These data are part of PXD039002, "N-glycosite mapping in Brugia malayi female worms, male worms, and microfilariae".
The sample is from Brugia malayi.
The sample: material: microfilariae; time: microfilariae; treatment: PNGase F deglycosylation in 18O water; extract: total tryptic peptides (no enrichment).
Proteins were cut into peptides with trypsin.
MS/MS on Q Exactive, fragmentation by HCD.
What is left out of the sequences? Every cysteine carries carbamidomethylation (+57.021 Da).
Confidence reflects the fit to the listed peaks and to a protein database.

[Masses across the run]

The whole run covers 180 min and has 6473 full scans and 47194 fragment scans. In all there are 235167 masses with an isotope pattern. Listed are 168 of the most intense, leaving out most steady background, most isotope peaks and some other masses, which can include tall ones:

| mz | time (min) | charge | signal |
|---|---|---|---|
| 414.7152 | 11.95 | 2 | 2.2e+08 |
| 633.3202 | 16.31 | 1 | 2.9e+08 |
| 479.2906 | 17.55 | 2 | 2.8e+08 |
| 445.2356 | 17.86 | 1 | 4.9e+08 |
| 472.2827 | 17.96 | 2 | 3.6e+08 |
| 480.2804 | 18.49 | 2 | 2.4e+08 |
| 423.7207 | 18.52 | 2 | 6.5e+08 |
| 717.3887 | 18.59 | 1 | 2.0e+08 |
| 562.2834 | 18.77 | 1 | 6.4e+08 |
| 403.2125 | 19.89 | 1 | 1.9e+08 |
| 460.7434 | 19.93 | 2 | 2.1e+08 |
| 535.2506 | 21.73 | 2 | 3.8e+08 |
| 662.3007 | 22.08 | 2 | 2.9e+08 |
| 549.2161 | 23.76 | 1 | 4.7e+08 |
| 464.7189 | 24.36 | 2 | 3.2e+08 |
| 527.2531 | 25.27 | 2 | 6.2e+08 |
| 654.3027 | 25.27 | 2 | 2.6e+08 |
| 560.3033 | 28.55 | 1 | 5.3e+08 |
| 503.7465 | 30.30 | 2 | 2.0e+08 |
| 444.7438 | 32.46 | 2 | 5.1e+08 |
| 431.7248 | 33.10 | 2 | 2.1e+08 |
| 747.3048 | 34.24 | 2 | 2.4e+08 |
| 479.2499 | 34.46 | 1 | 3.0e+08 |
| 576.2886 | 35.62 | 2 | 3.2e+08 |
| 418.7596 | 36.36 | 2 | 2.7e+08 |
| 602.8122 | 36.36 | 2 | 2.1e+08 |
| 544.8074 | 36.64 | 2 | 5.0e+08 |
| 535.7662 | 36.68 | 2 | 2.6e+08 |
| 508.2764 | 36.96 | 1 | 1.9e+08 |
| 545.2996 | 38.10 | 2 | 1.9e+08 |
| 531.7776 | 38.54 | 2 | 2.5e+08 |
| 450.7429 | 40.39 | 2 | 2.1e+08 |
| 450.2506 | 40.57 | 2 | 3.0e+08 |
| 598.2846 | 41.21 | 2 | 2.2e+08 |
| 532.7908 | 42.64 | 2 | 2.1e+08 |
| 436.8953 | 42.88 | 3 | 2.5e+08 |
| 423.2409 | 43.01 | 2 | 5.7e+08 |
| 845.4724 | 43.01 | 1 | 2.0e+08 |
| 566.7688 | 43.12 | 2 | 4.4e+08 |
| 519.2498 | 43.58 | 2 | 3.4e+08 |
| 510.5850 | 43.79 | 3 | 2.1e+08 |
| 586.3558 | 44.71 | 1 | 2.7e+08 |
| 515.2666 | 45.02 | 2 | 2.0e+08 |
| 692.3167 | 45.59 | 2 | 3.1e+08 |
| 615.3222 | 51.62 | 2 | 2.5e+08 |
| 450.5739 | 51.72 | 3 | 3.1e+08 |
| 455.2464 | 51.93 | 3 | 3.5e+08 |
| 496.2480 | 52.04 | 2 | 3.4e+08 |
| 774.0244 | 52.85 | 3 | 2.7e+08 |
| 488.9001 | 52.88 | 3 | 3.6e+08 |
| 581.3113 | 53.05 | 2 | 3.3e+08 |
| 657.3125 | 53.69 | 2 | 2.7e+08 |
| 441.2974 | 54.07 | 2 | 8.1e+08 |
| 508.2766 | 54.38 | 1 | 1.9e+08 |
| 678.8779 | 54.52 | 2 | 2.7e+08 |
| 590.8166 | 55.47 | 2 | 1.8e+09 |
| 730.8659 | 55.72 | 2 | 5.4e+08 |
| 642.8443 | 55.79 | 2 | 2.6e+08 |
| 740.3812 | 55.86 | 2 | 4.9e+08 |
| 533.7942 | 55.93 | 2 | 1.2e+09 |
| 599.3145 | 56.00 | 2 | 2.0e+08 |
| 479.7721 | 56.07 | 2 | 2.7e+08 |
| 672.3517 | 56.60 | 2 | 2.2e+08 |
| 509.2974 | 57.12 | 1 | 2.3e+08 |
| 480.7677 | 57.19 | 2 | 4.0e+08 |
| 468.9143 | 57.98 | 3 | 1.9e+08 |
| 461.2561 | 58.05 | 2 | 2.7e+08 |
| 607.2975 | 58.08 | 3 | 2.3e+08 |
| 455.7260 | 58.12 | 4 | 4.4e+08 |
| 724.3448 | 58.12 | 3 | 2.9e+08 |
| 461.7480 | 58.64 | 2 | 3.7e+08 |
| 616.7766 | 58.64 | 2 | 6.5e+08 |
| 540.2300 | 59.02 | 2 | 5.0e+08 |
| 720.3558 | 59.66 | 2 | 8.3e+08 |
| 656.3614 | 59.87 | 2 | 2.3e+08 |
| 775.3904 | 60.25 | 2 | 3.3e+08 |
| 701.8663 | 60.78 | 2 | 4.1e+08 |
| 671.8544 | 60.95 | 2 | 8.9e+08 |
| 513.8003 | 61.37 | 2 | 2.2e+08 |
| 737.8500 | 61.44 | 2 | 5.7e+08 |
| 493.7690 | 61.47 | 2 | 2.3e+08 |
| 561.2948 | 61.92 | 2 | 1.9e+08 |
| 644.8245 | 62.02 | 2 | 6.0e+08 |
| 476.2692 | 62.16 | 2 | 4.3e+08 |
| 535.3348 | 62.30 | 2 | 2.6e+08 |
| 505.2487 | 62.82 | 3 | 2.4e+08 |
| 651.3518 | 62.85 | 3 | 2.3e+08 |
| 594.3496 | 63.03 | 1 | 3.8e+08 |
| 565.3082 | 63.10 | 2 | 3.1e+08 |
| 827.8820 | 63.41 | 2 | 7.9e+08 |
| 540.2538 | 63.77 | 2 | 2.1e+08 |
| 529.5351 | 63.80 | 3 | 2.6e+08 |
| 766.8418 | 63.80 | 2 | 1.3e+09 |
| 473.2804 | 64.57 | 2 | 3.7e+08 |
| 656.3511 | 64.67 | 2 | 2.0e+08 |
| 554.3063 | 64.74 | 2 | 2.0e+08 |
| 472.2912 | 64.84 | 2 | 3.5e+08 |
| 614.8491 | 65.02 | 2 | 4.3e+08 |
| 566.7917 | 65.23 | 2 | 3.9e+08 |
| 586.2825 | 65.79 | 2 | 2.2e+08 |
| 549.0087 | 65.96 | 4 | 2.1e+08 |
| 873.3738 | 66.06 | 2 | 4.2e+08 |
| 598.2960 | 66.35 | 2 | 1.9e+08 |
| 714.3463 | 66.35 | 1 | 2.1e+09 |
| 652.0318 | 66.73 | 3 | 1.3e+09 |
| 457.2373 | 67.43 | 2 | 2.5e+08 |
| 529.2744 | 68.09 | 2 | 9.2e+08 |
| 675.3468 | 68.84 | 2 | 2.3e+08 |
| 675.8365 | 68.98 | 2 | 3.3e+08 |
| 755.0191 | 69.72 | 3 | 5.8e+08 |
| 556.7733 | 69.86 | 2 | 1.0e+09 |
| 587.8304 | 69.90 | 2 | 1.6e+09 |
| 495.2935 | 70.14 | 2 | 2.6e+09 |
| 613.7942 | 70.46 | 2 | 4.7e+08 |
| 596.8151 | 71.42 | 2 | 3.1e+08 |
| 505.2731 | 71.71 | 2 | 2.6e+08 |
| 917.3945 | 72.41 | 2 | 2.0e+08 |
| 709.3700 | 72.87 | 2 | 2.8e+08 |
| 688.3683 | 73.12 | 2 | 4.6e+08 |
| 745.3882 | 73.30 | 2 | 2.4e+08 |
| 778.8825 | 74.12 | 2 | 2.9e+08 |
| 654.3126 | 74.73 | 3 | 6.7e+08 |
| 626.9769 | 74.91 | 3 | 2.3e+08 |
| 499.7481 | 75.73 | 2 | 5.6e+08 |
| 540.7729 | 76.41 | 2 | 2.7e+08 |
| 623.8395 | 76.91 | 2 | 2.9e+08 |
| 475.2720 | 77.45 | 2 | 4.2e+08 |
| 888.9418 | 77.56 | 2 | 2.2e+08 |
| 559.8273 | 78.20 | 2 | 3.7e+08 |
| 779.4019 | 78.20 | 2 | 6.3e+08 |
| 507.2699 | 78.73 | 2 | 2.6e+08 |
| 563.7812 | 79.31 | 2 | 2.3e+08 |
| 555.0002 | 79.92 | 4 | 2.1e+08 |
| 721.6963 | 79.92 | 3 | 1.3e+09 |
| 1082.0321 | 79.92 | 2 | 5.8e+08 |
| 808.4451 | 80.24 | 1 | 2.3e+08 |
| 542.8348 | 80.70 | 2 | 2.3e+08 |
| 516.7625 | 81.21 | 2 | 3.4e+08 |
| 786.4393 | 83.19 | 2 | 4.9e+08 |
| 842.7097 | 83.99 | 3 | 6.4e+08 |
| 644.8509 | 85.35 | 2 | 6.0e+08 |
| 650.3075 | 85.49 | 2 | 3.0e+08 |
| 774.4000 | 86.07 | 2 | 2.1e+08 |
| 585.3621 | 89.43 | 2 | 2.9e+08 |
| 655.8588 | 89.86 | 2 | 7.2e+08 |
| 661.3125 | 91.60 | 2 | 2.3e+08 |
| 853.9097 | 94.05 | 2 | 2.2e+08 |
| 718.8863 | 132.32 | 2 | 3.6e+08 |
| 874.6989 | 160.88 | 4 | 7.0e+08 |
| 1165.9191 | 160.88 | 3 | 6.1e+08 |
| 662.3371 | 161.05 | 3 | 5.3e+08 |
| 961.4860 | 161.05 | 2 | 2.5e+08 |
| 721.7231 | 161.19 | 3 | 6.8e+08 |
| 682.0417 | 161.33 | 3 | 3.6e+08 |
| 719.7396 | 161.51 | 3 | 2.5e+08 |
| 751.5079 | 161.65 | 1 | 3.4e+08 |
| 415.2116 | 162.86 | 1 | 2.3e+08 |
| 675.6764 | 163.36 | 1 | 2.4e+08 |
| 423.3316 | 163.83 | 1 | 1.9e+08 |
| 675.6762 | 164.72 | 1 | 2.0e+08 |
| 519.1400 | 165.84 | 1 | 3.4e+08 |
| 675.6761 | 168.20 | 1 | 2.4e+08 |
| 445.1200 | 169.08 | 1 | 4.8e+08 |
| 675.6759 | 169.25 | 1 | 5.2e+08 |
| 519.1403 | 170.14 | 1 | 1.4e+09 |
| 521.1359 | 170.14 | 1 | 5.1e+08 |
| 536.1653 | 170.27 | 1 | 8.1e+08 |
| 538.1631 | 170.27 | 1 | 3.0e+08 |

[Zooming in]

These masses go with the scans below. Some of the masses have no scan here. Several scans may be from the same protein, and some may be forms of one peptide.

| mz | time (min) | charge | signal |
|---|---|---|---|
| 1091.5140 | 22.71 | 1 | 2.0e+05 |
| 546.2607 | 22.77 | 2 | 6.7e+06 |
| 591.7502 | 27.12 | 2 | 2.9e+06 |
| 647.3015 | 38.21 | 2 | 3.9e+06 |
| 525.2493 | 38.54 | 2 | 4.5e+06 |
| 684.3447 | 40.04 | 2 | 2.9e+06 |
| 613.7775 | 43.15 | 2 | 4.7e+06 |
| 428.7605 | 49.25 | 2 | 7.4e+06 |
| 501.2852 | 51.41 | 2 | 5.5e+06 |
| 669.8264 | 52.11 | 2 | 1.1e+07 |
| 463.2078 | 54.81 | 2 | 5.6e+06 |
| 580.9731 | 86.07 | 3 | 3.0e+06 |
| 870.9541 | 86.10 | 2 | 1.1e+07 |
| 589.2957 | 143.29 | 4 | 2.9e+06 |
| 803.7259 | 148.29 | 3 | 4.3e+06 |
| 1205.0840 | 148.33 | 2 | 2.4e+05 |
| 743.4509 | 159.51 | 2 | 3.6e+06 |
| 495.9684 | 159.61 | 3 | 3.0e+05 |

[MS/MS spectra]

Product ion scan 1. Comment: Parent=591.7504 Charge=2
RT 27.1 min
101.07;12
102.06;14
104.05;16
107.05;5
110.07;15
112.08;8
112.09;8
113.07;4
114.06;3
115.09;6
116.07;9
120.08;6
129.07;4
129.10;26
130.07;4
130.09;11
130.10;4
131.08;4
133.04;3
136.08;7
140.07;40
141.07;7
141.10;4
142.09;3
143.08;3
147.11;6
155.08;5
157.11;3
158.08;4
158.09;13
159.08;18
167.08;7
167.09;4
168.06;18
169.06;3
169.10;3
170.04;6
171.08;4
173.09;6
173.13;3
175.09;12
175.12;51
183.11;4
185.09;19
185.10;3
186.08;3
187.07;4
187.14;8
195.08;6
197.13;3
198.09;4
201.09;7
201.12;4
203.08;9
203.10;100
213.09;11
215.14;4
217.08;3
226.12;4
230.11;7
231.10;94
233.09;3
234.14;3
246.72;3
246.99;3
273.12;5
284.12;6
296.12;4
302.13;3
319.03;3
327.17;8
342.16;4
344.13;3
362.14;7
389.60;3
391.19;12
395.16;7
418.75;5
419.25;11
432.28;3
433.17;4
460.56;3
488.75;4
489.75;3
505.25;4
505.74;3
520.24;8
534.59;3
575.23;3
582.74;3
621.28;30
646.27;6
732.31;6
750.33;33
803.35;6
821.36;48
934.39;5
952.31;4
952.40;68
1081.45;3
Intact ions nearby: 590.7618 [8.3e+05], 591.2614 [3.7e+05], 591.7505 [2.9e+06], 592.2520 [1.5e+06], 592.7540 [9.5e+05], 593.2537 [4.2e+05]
Peptide candidates:
* TEMAETETDR: secure, 99%
Source protein: Calcium-transporting ATPase (bma-sca-1, A0A0I9R347)
Assigned peaks: 175.12 y1, 391.19 y3, 520.24 y4, 621.28 y5, 750.33 y6, 821.36 y7, 952.40 y8, 1081.45 y9, 231.10 b2, 362.14 b3, 433.17 b4, 157.11 y1-H2O, 158.09 y1-NH3, 273.12 y2-NH3, 732.31 y6-H2O, 803.35 y7-H2O, 934.39 y8-H2O, 213.09 b2-H2O, 344.13 b3-H2O, 203.10 a2, 582.74 prec-H2O++, 173.09 internal-AE-CO, 175.09 internal-MA-CO, 201.09 internal-AE, 203.08 internal-MA, 217.08 internal-TD, 284.12 internal-AET-H2O, 302.13 internal-AET, 102.06 Imm-E, 104.05 Imm-M, 112.09 Imm-R-NH3

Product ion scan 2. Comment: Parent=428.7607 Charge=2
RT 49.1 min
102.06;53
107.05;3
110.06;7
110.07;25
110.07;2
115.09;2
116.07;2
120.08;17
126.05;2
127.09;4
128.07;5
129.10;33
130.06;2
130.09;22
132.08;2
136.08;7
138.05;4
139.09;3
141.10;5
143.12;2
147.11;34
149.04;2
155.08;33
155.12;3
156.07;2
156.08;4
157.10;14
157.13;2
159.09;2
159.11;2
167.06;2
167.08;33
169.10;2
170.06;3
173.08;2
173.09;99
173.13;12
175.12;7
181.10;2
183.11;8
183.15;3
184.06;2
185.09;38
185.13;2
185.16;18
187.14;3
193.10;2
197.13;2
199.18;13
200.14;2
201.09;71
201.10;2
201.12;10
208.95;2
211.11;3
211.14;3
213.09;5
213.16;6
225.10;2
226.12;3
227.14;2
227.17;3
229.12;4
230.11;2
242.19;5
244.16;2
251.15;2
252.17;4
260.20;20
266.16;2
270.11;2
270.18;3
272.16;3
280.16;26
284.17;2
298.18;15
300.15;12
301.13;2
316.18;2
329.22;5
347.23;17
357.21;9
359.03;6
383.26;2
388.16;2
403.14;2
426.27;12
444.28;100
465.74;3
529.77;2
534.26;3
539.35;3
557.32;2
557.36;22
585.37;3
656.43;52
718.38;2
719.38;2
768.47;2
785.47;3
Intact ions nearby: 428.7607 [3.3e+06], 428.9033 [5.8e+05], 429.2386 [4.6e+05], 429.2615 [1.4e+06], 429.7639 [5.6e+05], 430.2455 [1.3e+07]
Peptide candidates:
* AEVIPSIK: secure, 99%
Source protein: Calcium-transporting ATPase (bma-sca-1, A0A0I9R347)
Assigned peaks: 147.11 y1, 260.20 y2, 347.23 y3, 444.28 y4, 557.36 y5, 656.43 y6, 785.47 y7, 201.09 b2, 300.15 b3, 129.10 y1-H2O, 130.09 y1-NH3, 242.19 y2-H2O, 329.22 y3-H2O, 426.27 y4-H2O, 539.35 y5-H2O, 270.18 y5-H2O++, 173.09 a2, 272.16 a3, 157.10 internal-PS-CO, 167.08 internal-PS-H2O, 173.13 internal-SI-CO, 183.11 internal-SI-H2O, 183.15 internal-IP-CO, 185.09 internal-PS, 185.16 internal-VI-CO, 201.12 internal-SI, 211.11 internal-EV-H2O, 211.14 internal-IP, 213.16 internal-VI, 229.12 internal-EV, 280.16 internal-IPS-H2O, 298.18 internal-IPS, 102.06 Imm-E

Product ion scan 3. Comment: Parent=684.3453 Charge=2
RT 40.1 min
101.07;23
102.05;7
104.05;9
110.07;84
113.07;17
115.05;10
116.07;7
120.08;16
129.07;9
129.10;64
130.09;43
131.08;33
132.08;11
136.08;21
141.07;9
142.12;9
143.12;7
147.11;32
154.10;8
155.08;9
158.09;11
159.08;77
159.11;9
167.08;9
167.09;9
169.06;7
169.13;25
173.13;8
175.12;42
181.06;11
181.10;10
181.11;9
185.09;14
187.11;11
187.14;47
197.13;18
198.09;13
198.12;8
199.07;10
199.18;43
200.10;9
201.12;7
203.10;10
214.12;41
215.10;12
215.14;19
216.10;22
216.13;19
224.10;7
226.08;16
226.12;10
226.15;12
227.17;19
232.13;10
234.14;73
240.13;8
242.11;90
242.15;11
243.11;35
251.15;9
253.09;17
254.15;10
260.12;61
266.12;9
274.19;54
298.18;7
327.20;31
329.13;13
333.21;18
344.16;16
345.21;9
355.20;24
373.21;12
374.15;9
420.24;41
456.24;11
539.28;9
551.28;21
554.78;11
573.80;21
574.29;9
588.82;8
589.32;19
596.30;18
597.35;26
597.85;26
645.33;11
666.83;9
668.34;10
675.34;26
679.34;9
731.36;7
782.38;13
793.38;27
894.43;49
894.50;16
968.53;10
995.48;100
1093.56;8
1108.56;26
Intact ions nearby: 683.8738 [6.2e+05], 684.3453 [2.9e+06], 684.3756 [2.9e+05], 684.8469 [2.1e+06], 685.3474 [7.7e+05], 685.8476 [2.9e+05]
Peptide candidates:
* TGTLTTNQMSVSK: secure, 99%
Source protein: Calcium-transporting ATPase (bma-sca-1, A0A0I9R347)
Assigned peaks: 147.11 y1, 234.14 y2, 333.21 y3, 420.24 y4, 551.28 y5, 679.34 y6, 793.38 y7, 894.43 y8, 995.48 y9, 1108.56 y10, 554.78 y10++, 159.08 b2, 260.12 b3, 373.21 b4, 129.10 y1-H2O, 130.09 y1-NH3, 216.13 y2-H2O, 596.30 y11-H2O++, 141.07 b2-H2O, 242.11 b3-H2O, 355.20 b4-H2O, 456.24 b5-H2O, 131.08 a2, 232.13 a3, 345.21 a4, 675.34 prec-H2O++, 159.11 internal-SV-CO, 185.09 internal-TT-H2O, 187.11 internal-SV, 187.14 internal-TL-CO, 197.13 internal-TL-H2O, 198.09 internal-TN-H2O, 203.10 internal-TT, 215.14 internal-TL, 216.10 internal-TN, 243.11 internal-NQ, 344.16 internal-TNQ, 374.15 internal-NQM, 101.07 Imm-Q, 104.05 Imm-M

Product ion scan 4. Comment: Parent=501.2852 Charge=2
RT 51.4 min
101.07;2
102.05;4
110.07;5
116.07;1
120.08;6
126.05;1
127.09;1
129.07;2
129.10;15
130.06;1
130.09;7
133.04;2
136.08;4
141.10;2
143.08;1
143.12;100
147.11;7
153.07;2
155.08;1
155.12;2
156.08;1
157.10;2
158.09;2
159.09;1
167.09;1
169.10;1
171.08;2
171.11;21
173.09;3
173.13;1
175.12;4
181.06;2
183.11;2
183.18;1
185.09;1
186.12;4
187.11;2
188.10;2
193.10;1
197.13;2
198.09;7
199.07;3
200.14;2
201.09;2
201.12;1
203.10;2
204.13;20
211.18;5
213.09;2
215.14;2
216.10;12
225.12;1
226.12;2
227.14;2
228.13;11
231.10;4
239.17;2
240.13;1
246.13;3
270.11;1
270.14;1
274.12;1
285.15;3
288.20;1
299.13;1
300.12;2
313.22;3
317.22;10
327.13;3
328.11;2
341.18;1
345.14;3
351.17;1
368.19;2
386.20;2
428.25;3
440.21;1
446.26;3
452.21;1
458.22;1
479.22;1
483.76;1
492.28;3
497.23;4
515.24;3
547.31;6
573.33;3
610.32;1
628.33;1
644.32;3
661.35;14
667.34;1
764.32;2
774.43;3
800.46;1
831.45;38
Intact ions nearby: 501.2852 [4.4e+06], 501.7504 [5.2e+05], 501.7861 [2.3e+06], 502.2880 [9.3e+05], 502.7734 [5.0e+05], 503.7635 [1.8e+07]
Peptide candidates:
* GIGLNTEIGK: secure, 99%
Source protein: Calcium-transporting ATPase (bma-sca-1, A0A0I9R347)
Assigned peaks: 147.11 y1, 204.13 y2, 317.22 y3, 446.26 y4, 547.31 y5, 661.35 y6, 774.43 y7, 831.45 y8, 171.11 b2, 228.13 b3, 129.10 y1-H2O, 130.09 y1-NH3, 186.12 y2-H2O, 187.11 y2-NH3, 428.25 y4-H2O, 644.32 y6-NH3, 667.34 b7-H2O, 143.12 a2, 200.14 a3, 492.28 prec-H2O++, 188.10 internal-NT-CO, 198.09 internal-NT-H2O, 203.10 internal-TE-CO, 213.09 internal-TE-H2O, 216.10 internal-NT, 231.10 internal-TE, 285.15 internal-GLN, 327.13 internal-NTE-H2O, 345.14 internal-NTE, 386.20 internal-GLNT, 458.22 internal-LNTE, 102.05 Imm-E

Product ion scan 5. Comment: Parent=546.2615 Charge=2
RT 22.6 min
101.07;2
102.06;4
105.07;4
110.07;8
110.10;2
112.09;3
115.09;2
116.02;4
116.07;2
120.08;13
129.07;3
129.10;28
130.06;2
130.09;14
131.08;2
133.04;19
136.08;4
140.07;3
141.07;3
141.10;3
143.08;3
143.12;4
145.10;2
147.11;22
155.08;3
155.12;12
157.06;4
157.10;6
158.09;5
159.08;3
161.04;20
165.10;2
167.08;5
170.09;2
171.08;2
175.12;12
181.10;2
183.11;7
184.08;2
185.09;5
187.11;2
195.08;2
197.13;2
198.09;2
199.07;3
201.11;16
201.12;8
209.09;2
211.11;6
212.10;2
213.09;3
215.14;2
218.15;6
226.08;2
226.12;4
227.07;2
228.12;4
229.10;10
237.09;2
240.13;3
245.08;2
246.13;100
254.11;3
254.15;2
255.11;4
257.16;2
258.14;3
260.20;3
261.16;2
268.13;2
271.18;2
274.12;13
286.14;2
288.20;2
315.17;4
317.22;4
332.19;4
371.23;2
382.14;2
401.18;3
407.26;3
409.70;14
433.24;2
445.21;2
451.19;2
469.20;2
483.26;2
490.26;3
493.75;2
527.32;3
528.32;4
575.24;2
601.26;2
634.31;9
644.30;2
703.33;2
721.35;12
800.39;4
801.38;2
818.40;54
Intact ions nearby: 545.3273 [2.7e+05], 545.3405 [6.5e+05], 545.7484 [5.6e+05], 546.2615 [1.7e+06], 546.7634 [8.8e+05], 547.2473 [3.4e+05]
Peptide candidates:
* CIPSSGGTNAK: secure, 99%
Source protein: Calcium-transporting ATPase (bma-sca-1, A0A0I9R347)
Assigned peaks: 147.11 y1, 218.15 y2, 332.19 y3, 433.24 y4, 490.26 y5, 634.31 y7, 721.35 y8, 818.40 y9, 409.70 y9++, 274.12 b2, 129.10 y1-H2O, 130.09 y1-NH3, 201.12 y2-NH3, 315.17 y3-NH3, 703.33 y8-H2O, 800.39 y9-H2O, 801.38 y9-NH3, 133.04 a1, 246.13 a2, 131.08 internal-GT-CO, 141.07 internal-GT-H2O, 157.10 internal-PS-CO, 159.08 internal-GT, 167.08 internal-PS-H2O, 185.09 internal-PS

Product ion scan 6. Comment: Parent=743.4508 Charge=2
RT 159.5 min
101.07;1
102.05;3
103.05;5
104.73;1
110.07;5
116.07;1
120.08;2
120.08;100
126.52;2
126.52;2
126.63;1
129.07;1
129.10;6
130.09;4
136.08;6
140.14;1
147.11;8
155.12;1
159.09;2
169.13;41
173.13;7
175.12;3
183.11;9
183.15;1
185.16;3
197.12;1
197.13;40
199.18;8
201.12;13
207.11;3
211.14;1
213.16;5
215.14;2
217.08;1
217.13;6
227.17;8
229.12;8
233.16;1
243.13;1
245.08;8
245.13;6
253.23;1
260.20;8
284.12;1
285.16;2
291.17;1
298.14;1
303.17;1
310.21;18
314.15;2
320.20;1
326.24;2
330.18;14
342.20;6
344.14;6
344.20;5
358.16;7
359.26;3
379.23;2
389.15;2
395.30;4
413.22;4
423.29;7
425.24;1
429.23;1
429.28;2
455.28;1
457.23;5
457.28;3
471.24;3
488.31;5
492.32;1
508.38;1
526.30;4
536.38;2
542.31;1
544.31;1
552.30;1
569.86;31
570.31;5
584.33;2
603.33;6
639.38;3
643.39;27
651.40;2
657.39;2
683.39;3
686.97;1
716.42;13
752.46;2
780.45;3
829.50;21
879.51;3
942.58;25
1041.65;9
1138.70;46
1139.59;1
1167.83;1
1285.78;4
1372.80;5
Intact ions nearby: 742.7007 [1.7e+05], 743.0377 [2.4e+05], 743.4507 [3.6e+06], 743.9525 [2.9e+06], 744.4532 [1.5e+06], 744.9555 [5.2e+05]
Peptide candidates:
* ISFPVILLDEVLK: secure, 99%
Source protein: Calcium-transporting ATPase (bma-sca-1, A0A0I9R347)
Assigned peaks: 147.11 y1, 260.20 y2, 359.26 y3, 488.31 y4, 603.33 y5, 716.42 y6, 829.50 y7, 942.58 y8, 1041.65 y9, 1138.70 y10, 569.86 y10++, 1285.78 y11, 643.39 y11++, 1372.80 y12, 201.12 b2, 544.31 b5, 657.39 b6, 129.10 y1-H2O, 130.09 y1-NH3, 183.11 b2-H2O, 330.18 b3-H2O, 526.30 b5-H2O, 639.38 b6-H2O, 752.46 b7-H2O, 173.13 a2, 320.20 a3, 169.13 internal-PV-CO, 185.16 internal-VI-CO, 197.13 internal-PV, 199.18 internal-IL-CO, 213.16 internal-VI, 217.08 internal-DE-CO, 217.13 internal-FP-CO, 227.17 internal-IL, 229.12 internal-LD, 245.08 internal-DE, 245.13 internal-FP, 310.21 internal-PVI, 326.24 internal-VIL, 342.20 internal-LLD, 344.14 internal-DEV, 344.20 internal-FPV, 358.16 internal-LDE, 423.29 internal-PVIL, 455.28 internal-ILLD, 457.23 internal-LDEV, 457.28 internal-FPVI, 471.24 internal-LLDE, 536.38 internal-PVILL, 651.40 internal-PVILLD, 102.05 Imm-E, 120.08 Imm-F

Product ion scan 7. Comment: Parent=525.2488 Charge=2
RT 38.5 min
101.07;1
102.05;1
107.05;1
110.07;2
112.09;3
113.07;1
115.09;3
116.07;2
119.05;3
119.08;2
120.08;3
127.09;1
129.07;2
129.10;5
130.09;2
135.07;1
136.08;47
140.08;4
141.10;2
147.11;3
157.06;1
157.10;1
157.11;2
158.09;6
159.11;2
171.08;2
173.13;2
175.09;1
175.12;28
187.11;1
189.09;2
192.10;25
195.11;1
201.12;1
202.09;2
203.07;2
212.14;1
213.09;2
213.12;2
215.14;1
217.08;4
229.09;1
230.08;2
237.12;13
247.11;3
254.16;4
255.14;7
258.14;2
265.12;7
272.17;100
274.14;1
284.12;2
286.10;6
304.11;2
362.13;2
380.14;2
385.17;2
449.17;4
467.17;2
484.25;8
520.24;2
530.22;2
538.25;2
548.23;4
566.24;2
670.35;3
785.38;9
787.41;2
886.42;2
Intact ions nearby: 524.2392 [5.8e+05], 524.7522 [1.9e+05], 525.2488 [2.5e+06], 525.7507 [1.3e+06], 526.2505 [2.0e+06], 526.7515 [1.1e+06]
Peptide candidates:
* YTDSVPDPR: secure, 99%
Source protein: Calcium-transporting ATPase (bma-sca-1, A0A0I9R347)
Assigned peaks: 175.12 y1, 272.17 y2, 484.25 y4, 670.35 y6, 785.38 y7, 886.42 y8, 265.12 b2, 380.14 b3, 467.17 b4, 566.24 b5, 157.11 y1-H2O, 158.09 y1-NH3, 254.16 y2-H2O, 255.14 y2-NH3, 247.11 b2-H2O, 362.13 b3-H2O, 449.17 b4-H2O, 548.23 b5-H2O, 237.12 a2, 538.25 a5, 159.11 internal-SV-CO, 187.11 internal-SV, 189.09 internal-TD-CO, 203.07 internal-DS, 213.09 internal-PD, 217.08 internal-TD, 286.10 internal-TDS-H2O, 304.11 internal-TDS, 112.09 Imm-R-NH3, 136.08 Imm-Y

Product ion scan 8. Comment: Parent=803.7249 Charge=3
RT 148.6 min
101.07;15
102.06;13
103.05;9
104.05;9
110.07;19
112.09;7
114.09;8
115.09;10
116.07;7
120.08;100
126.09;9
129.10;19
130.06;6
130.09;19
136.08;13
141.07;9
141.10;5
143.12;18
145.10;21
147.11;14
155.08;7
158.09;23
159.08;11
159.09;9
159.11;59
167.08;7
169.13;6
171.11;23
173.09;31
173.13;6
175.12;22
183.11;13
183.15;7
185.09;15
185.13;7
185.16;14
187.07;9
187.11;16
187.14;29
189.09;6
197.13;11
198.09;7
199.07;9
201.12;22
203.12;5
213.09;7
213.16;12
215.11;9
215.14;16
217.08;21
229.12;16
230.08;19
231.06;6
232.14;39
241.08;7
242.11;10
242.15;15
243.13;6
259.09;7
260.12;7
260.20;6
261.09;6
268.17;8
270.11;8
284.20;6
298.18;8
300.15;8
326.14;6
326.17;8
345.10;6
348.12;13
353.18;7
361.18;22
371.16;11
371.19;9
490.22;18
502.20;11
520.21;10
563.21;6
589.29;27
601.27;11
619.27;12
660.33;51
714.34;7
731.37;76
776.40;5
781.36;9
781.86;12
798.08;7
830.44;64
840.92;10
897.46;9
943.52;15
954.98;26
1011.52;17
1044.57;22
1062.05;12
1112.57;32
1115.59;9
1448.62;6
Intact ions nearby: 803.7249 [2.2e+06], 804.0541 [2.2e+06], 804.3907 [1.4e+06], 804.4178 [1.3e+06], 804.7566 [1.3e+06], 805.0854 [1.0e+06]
Peptide candidates:
* TASEMVLADDNFATIVAAVEEGR: secure, 99%
Source protein: Calcium-transporting ATPase (bma-sca-1, A0A0I9R347)
Assigned peaks: 175.12 y1, 232.14 y2, 361.18 y3, 490.22 y4, 589.29 y5, 660.33 y6, 731.37 y7, 830.44 y8, 943.52 y9, 1044.57 y10, 1115.59 y11, 173.09 b2, 260.12 b3, 520.21 b5, 619.27 b6, 158.09 y1-NH3, 215.11 y2-NH3, 155.08 b2-H2O, 242.11 b3-H2O, 371.16 b4-H2O, 502.20 b5-H2O, 601.27 b6-H2O, 714.34 b7-H2O, 145.10 a2, 141.07 internal-AS-H2O, 143.12 internal-VA-CO, 159.08 internal-AS, 171.11 internal-VA, 185.13 internal-LA, 185.16 internal-VL-CO, 187.07 internal-AD, 187.14 internal-TI-CO, 189.09 internal-SE-CO, 197.13 internal-TI-H2O, 199.07 internal-SE-H2O, 201.12 internal-VE-CO, 213.16 internal-VL, 215.14 internal-TI, 217.08 internal-SE, 229.12 internal-VE, 230.08 internal-DN, 231.06 internal-DD, 241.08 internal-EE-H2O, 242.15 internal-VAA, 259.09 internal-EE, 261.09 internal-EM, 284.20 internal-VLA, 300.15 internal-LAD, 345.10 internal-DDN, 348.12 internal-SEM, 371.19 internal-AAVE, 102.06 Imm-E, 104.05 Imm-M, 112.09 Imm-R-NH3, 120.08 Imm-F

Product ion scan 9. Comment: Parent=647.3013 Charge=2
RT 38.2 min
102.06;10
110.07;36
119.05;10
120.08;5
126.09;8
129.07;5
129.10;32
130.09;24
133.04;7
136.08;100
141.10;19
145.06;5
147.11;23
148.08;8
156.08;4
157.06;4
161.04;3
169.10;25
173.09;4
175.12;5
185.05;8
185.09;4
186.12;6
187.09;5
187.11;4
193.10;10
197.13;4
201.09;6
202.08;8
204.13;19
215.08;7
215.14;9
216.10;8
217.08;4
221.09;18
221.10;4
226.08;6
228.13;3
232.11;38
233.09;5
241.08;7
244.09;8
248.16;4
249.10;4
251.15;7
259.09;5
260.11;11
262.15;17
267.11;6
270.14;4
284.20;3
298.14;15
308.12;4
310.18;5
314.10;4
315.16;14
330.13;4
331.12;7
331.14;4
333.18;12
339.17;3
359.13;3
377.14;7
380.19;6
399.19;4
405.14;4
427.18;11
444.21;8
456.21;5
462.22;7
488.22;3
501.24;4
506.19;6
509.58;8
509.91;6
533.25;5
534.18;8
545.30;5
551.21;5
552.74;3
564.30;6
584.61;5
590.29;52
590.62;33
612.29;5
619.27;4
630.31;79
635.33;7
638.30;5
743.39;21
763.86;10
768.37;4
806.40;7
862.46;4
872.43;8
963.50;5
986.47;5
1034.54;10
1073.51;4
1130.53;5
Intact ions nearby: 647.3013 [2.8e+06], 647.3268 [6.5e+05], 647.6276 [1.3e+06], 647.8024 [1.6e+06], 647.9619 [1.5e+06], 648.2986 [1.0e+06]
Peptide candidates:
* YGSNELPAEEGK: secure, 99%
Source protein: Calcium-transporting ATPase (bma-sca-1, A0A0I9R347)
Assigned peaks: 147.11 y1, 204.13 y2, 333.18 y3, 462.22 y4, 533.25 y5, 630.31 y6, 743.39 y7, 872.43 y8, 986.47 y9, 1073.51 y10, 1130.53 y11, 221.09 b2, 308.12 b3, 551.21 b5, 129.10 y1-H2O, 130.09 y1-NH3, 186.12 y2-H2O, 187.11 y2-NH3, 315.16 y3-H2O, 444.21 y4-H2O, 612.29 y6-H2O, 405.14 b4-NH3, 534.18 b5-NH3, 193.10 a2, 638.30 prec-H2O++, 298.14 internal-PAE, 330.13 internal-AEE, 331.12 internal-SNE, 427.18 internal-PAEE, 102.06 Imm-E, 136.08 Imm-Y

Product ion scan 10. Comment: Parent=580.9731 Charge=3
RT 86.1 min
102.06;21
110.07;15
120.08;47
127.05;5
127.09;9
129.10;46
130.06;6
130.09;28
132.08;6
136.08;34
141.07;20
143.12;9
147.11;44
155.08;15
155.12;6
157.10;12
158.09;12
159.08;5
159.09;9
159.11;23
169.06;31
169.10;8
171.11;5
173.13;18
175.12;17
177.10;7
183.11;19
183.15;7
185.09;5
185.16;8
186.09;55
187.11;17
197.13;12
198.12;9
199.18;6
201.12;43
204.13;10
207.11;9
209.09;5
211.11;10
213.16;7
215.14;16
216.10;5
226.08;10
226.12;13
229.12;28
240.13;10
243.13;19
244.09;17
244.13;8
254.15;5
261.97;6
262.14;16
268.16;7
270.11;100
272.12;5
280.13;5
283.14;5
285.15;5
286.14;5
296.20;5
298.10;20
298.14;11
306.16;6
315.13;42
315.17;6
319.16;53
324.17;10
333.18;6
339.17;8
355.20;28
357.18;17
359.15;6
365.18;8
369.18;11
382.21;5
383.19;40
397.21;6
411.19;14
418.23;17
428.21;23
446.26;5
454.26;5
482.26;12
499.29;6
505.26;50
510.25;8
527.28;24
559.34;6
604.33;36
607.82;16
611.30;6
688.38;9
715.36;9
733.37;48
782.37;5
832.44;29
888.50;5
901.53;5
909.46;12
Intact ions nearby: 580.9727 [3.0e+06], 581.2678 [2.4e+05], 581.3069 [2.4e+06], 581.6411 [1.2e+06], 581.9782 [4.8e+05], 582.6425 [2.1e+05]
Peptide candidates:
* ANELVPGDIVEVSVGDK: secure, 99%
Source protein: Calcium-transporting ATPase (bma-sca-1, A0A0I9R347)
Assigned peaks: 147.11 y1, 262.14 y2, 319.16 y3, 418.23 y4, 505.26 y5, 604.33 y6, 733.37 y7, 832.44 y8, 607.82 y12++, 186.09 b2, 315.13 b3, 428.21 b4, 527.28 b5, 909.46 b9, 129.10 y1-H2O, 130.09 y1-NH3, 244.13 y2-H2O, 715.36 y7-H2O, 169.06 b2-NH3, 298.10 b3-NH3, 411.19 b4-NH3, 510.25 b5-NH3, 158.09 a2, 499.29 a5, 254.15 internal-VPG, 270.11 internal-PGD, 272.12 internal-VGD, 286.14 internal-GDI, 339.17 internal-NEL-H2O, 357.18 internal-NEL, 359.15 internal-SVGD, 369.18 internal-VPGD, 383.19 internal-PGDI, 482.26 internal-PGDIV, 611.30 internal-PGDIVE, 102.06 Imm-E

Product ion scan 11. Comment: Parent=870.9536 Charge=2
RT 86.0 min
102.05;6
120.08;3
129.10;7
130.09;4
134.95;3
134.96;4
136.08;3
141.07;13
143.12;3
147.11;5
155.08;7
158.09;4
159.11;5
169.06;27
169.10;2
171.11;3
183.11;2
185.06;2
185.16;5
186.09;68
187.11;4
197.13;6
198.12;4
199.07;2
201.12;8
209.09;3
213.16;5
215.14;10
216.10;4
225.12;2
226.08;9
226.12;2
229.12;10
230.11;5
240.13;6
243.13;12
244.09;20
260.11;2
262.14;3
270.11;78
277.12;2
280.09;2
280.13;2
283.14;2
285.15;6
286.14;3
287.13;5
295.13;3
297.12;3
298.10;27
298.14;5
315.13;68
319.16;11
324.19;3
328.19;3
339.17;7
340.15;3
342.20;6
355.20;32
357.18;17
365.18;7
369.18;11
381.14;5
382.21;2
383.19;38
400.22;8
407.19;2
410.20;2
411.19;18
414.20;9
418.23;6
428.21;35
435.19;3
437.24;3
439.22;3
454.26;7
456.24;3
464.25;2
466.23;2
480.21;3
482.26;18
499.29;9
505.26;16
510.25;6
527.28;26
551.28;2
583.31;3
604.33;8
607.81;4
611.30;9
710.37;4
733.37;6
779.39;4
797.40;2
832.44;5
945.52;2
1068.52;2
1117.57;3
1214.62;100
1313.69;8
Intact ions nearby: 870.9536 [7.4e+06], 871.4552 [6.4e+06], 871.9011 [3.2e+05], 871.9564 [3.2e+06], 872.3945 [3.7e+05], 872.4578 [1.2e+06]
Same neutral mass as scan 10, at another charge and at about the same time. Recurring here: scan 10's y2, y3, y4, y5, y6, y7, y8 and y12++.
Peptide candidates:
* ANELVPGDIVEVSVGDK: secure, 99%
Source protein: Calcium-transporting ATPase (bma-sca-1, A0A0I9R347)
Assigned peaks: 147.11 y1, 262.14 y2, 319.16 y3, 418.23 y4, 505.26 y5, 604.33 y6, 733.37 y7, 832.44 y8, 945.52 y9, 1117.57 y11, 1214.62 y12, 607.81 y12++, 1313.69 y13, 186.09 b2, 315.13 b3, 428.21 b4, 527.28 b5, 129.10 y1-H2O, 130.09 y1-NH3, 400.22 y4-H2O, 169.06 b2-NH3, 297.12 b3-H2O, 298.10 b3-NH3, 410.20 b4-H2O, 411.19 b4-NH3, 510.25 b5-NH3, 158.09 a2, 287.13 a3, 499.29 a5, 155.08 internal-PG, 159.11 internal-VS-CO, 169.10 internal-VS-H2O, 185.16 internal-LV-CO, 187.11 internal-VS, 197.13 internal-VP, 201.12 internal-DI-CO, 213.16 internal-LV, 215.14 internal-EL-CO, 216.10 internal-NE-CO, 225.12 internal-EL-H2O, 226.08 internal-NE-H2O, 229.12 internal-DI, 243.13 internal-EL, 244.09 internal-NE, 270.11 internal-PGD, 286.14 internal-GDI, 324.19 internal-ELV-H2O, 328.19 internal-DIV, 339.17 internal-NEL-H2O, 342.20 internal-ELV, 357.18 internal-NEL, 369.18 internal-VPGD, 383.19 internal-PGDI, 456.24 internal-NELV, 482.26 internal-PGDIV, 611.30 internal-PGDIVE, 102.05 Imm-E

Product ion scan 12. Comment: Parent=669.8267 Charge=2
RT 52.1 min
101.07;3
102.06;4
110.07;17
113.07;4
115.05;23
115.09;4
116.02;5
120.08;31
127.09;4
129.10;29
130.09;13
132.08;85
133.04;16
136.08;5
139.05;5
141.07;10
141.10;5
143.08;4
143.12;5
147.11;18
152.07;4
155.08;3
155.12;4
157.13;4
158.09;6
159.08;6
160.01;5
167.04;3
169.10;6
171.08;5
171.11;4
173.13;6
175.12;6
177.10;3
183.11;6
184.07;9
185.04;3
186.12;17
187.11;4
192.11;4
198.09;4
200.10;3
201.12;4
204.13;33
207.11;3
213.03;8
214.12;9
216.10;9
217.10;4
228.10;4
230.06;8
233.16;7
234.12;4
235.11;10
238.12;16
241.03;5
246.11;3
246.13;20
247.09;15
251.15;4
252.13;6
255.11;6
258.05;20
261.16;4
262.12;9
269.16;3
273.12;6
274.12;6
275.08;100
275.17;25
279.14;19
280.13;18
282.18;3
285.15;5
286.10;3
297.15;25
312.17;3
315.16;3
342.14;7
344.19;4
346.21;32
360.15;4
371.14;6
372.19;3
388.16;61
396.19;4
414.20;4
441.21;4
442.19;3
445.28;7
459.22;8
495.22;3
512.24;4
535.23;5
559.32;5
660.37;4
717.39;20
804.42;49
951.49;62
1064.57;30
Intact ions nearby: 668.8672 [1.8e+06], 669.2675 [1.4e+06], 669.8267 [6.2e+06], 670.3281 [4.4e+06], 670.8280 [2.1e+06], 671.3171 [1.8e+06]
Peptide candidates:
* NCLFSGTNVAAGK: secure, 99%
Source protein: Calcium-transporting ATPase (bma-sca-1, A0A0I9R347)
Assigned peaks: 147.11 y1, 204.13 y2, 275.17 y3, 346.21 y4, 445.28 y5, 559.32 y6, 660.37 y7, 717.39 y8, 804.42 y9, 951.49 y10, 1064.57 y11, 275.08 b2, 388.16 b3, 535.23 b4, 129.10 y1-H2O, 130.09 y1-NH3, 186.12 y2-H2O, 187.11 y2-NH3, 258.05 b2-NH3, 371.14 b3-NH3, 247.09 a2, 115.09 internal-AA-CO, 141.07 internal-GT-H2O, 143.08 internal-AA, 143.12 internal-VA-CO, 159.08 internal-GT, 171.11 internal-VA, 198.09 internal-TN-H2O, 200.10 internal-AAG, 207.11 internal-FS-CO, 214.12 internal-NV, 216.10 internal-TN, 217.10 internal-FS-H2O, 228.10 internal-SGT-H2O, 233.16 internal-LF-CO, 235.11 internal-FS, 246.11 internal-SGT, 246.13 internal-CL-CO, 255.11 internal-GTN-H2O, 261.16 internal-LF, 273.12 internal-GTN, 274.12 internal-CL, 285.15 internal-NVA, 297.15 internal-TNV-H2O, 315.16 internal-TNV, 360.15 internal-SGTN, 372.19 internal-GTNV, 120.08 Imm-F, 133.04 Imm-C(cam)

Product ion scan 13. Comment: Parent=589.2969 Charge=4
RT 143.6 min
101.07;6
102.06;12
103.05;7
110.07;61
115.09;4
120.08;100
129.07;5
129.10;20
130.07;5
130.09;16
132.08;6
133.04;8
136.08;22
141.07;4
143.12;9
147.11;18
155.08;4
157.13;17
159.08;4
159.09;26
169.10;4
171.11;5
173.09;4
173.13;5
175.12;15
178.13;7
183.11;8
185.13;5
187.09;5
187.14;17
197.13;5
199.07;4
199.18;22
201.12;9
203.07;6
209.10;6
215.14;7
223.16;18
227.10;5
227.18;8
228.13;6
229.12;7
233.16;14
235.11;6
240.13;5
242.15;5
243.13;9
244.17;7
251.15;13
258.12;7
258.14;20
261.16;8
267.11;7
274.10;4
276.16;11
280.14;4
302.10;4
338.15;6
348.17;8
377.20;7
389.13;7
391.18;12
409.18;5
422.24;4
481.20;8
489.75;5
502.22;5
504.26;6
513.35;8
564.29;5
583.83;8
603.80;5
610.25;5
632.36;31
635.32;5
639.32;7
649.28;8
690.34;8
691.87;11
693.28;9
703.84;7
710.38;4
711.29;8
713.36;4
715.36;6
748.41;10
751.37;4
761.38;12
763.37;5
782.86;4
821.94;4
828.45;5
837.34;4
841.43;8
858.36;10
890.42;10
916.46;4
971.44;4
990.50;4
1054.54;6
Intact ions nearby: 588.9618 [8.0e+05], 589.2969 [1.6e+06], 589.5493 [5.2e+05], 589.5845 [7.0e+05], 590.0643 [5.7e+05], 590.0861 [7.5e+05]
Peptide candidates:
* HIDDETFLIAAHEVANTVTEK via the M+1 peak: secure, 99%
Source protein: Malic enzyme (bma-men-1, A0A0J9XR90)
Assigned peaks: 147.11 y1, 276.16 y2, 377.20 y3, 990.50 y9, 564.29 y10++, 635.32 y12++, 691.87 y13++, 748.41 y14++, 821.94 y15++, 251.15 b2, 481.20 b4, 610.25 b5, 711.29 b6, 858.36 b7, 971.44 b8, 129.10 y1-H2O, 130.09 y1-NH3, 258.14 y2-H2O, 348.17 b3-H2O, 693.28 b6-H2O, 223.16 a2, 280.14 internal-AAH, 338.15 internal-AHE, 409.18 internal-AAHE, 102.06 Imm-E, 110.07 Imm-H, 120.08 Imm-F

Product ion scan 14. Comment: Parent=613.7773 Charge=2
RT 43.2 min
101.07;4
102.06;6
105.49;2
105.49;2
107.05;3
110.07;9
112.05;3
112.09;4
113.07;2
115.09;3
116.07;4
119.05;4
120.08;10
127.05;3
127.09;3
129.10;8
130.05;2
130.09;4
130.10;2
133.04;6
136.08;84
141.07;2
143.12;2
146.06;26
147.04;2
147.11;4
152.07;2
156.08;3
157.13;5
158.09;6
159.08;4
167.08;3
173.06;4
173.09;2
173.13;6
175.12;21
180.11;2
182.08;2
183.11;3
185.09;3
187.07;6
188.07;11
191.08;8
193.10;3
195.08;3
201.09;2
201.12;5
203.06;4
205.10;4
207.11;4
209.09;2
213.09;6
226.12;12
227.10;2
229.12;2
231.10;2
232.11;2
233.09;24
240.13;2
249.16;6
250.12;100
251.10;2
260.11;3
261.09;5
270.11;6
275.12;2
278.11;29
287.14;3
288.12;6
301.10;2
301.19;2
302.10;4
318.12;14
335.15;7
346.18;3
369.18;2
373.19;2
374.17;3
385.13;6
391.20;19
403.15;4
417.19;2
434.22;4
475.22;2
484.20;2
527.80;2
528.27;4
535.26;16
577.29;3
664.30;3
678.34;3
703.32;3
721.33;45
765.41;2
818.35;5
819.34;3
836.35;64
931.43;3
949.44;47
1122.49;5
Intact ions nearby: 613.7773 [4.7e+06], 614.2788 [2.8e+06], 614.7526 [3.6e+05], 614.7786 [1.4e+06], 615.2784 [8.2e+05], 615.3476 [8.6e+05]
Peptide candidates:
* NYIDGETVCR: secure, 99%
Source protein: Calcium-transporting ATPase (bma-sca-1, A0A0I9R347)
Assigned peaks: 175.12 y1, 335.15 y2, 434.22 y3, 535.26 y4, 664.30 y5, 721.33 y6, 836.35 y7, 949.44 y8, 475.22 y8++, 278.11 b2, 391.20 b3, 158.09 y1-NH3, 318.12 y2-NH3, 417.19 y3-NH3, 703.32 y6-H2O, 818.35 y7-H2O, 931.43 y8-H2O, 260.11 b2-H2O, 261.09 b2-NH3, 373.19 b3-H2O, 374.17 b3-NH3, 250.12 a2, 159.08 internal-GE-CO, 173.06 internal-DG, 173.13 internal-TV-CO, 183.11 internal-TV-H2O, 187.07 internal-GE, 201.12 internal-TV, 213.09 internal-ET-H2O, 229.12 internal-ID, 231.10 internal-ET, 270.11 internal-GET-H2O, 288.12 internal-GET, 302.10 internal-DGE, 403.15 internal-DGET, 102.06 Imm-E, 112.09 Imm-R-NH3, 133.04 Imm-C(cam), 136.08 Imm-Y

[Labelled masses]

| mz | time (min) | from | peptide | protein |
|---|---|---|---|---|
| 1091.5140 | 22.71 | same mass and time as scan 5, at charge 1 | CIPSSGGTNAK | bma-sca-1 |
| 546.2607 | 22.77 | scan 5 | CIPSSGGTNAK | bma-sca-1 |
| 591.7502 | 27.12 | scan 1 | TEMAETETDR | bma-sca-1 |
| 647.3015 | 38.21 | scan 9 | YGSNELPAEEGK | bma-sca-1 |
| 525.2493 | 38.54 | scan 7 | YTDSVPDPR | bma-sca-1 |
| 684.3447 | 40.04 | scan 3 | TGTLTTNQMSVSK | bma-sca-1 |
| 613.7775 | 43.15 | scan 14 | NYIDGETVCR | bma-sca-1 |
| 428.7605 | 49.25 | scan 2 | AEVIPSIK | bma-sca-1 |
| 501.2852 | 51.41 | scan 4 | GIGLNTEIGK | bma-sca-1 |
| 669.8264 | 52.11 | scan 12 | NCLFSGTNVAAGK | bma-sca-1 |
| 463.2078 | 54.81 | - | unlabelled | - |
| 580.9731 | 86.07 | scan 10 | ANELVPGDIVEVSVGDK | bma-sca-1 |
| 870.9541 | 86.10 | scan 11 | ANELVPGDIVEVSVGDK | bma-sca-1 |
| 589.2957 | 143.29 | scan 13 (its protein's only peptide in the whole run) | HIDDETFLIAAHEVANTVTEK via the M+1 peak | bma-men-1 (rests on one peptide) |
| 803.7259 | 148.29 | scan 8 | TASEMVLADDNFATIVAAVEEGR | bma-sca-1 |
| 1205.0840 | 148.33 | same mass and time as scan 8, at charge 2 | TASEMVLADDNFATIVAAVEEGR | bma-sca-1 |
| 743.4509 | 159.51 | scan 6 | ISFPVILLDEVLK | bma-sca-1 |
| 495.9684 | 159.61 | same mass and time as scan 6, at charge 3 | ISFPVILLDEVLK | bma-sca-1 |

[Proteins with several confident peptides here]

- Scans 1, 2, 3, 4, 5, 6, 7, 8, 9, 10, 11, 12 and 14: 12 peptides of Calcium-transporting ATPase (bma-sca-1, A0A0I9R347). These scans cover residues 36-47, 145-161, 193-201, 209-221, 228-237, 240-249, 356-368, 503-513, 607-614, 731-753, 975-987 and 992-1001 of its 1065 residues.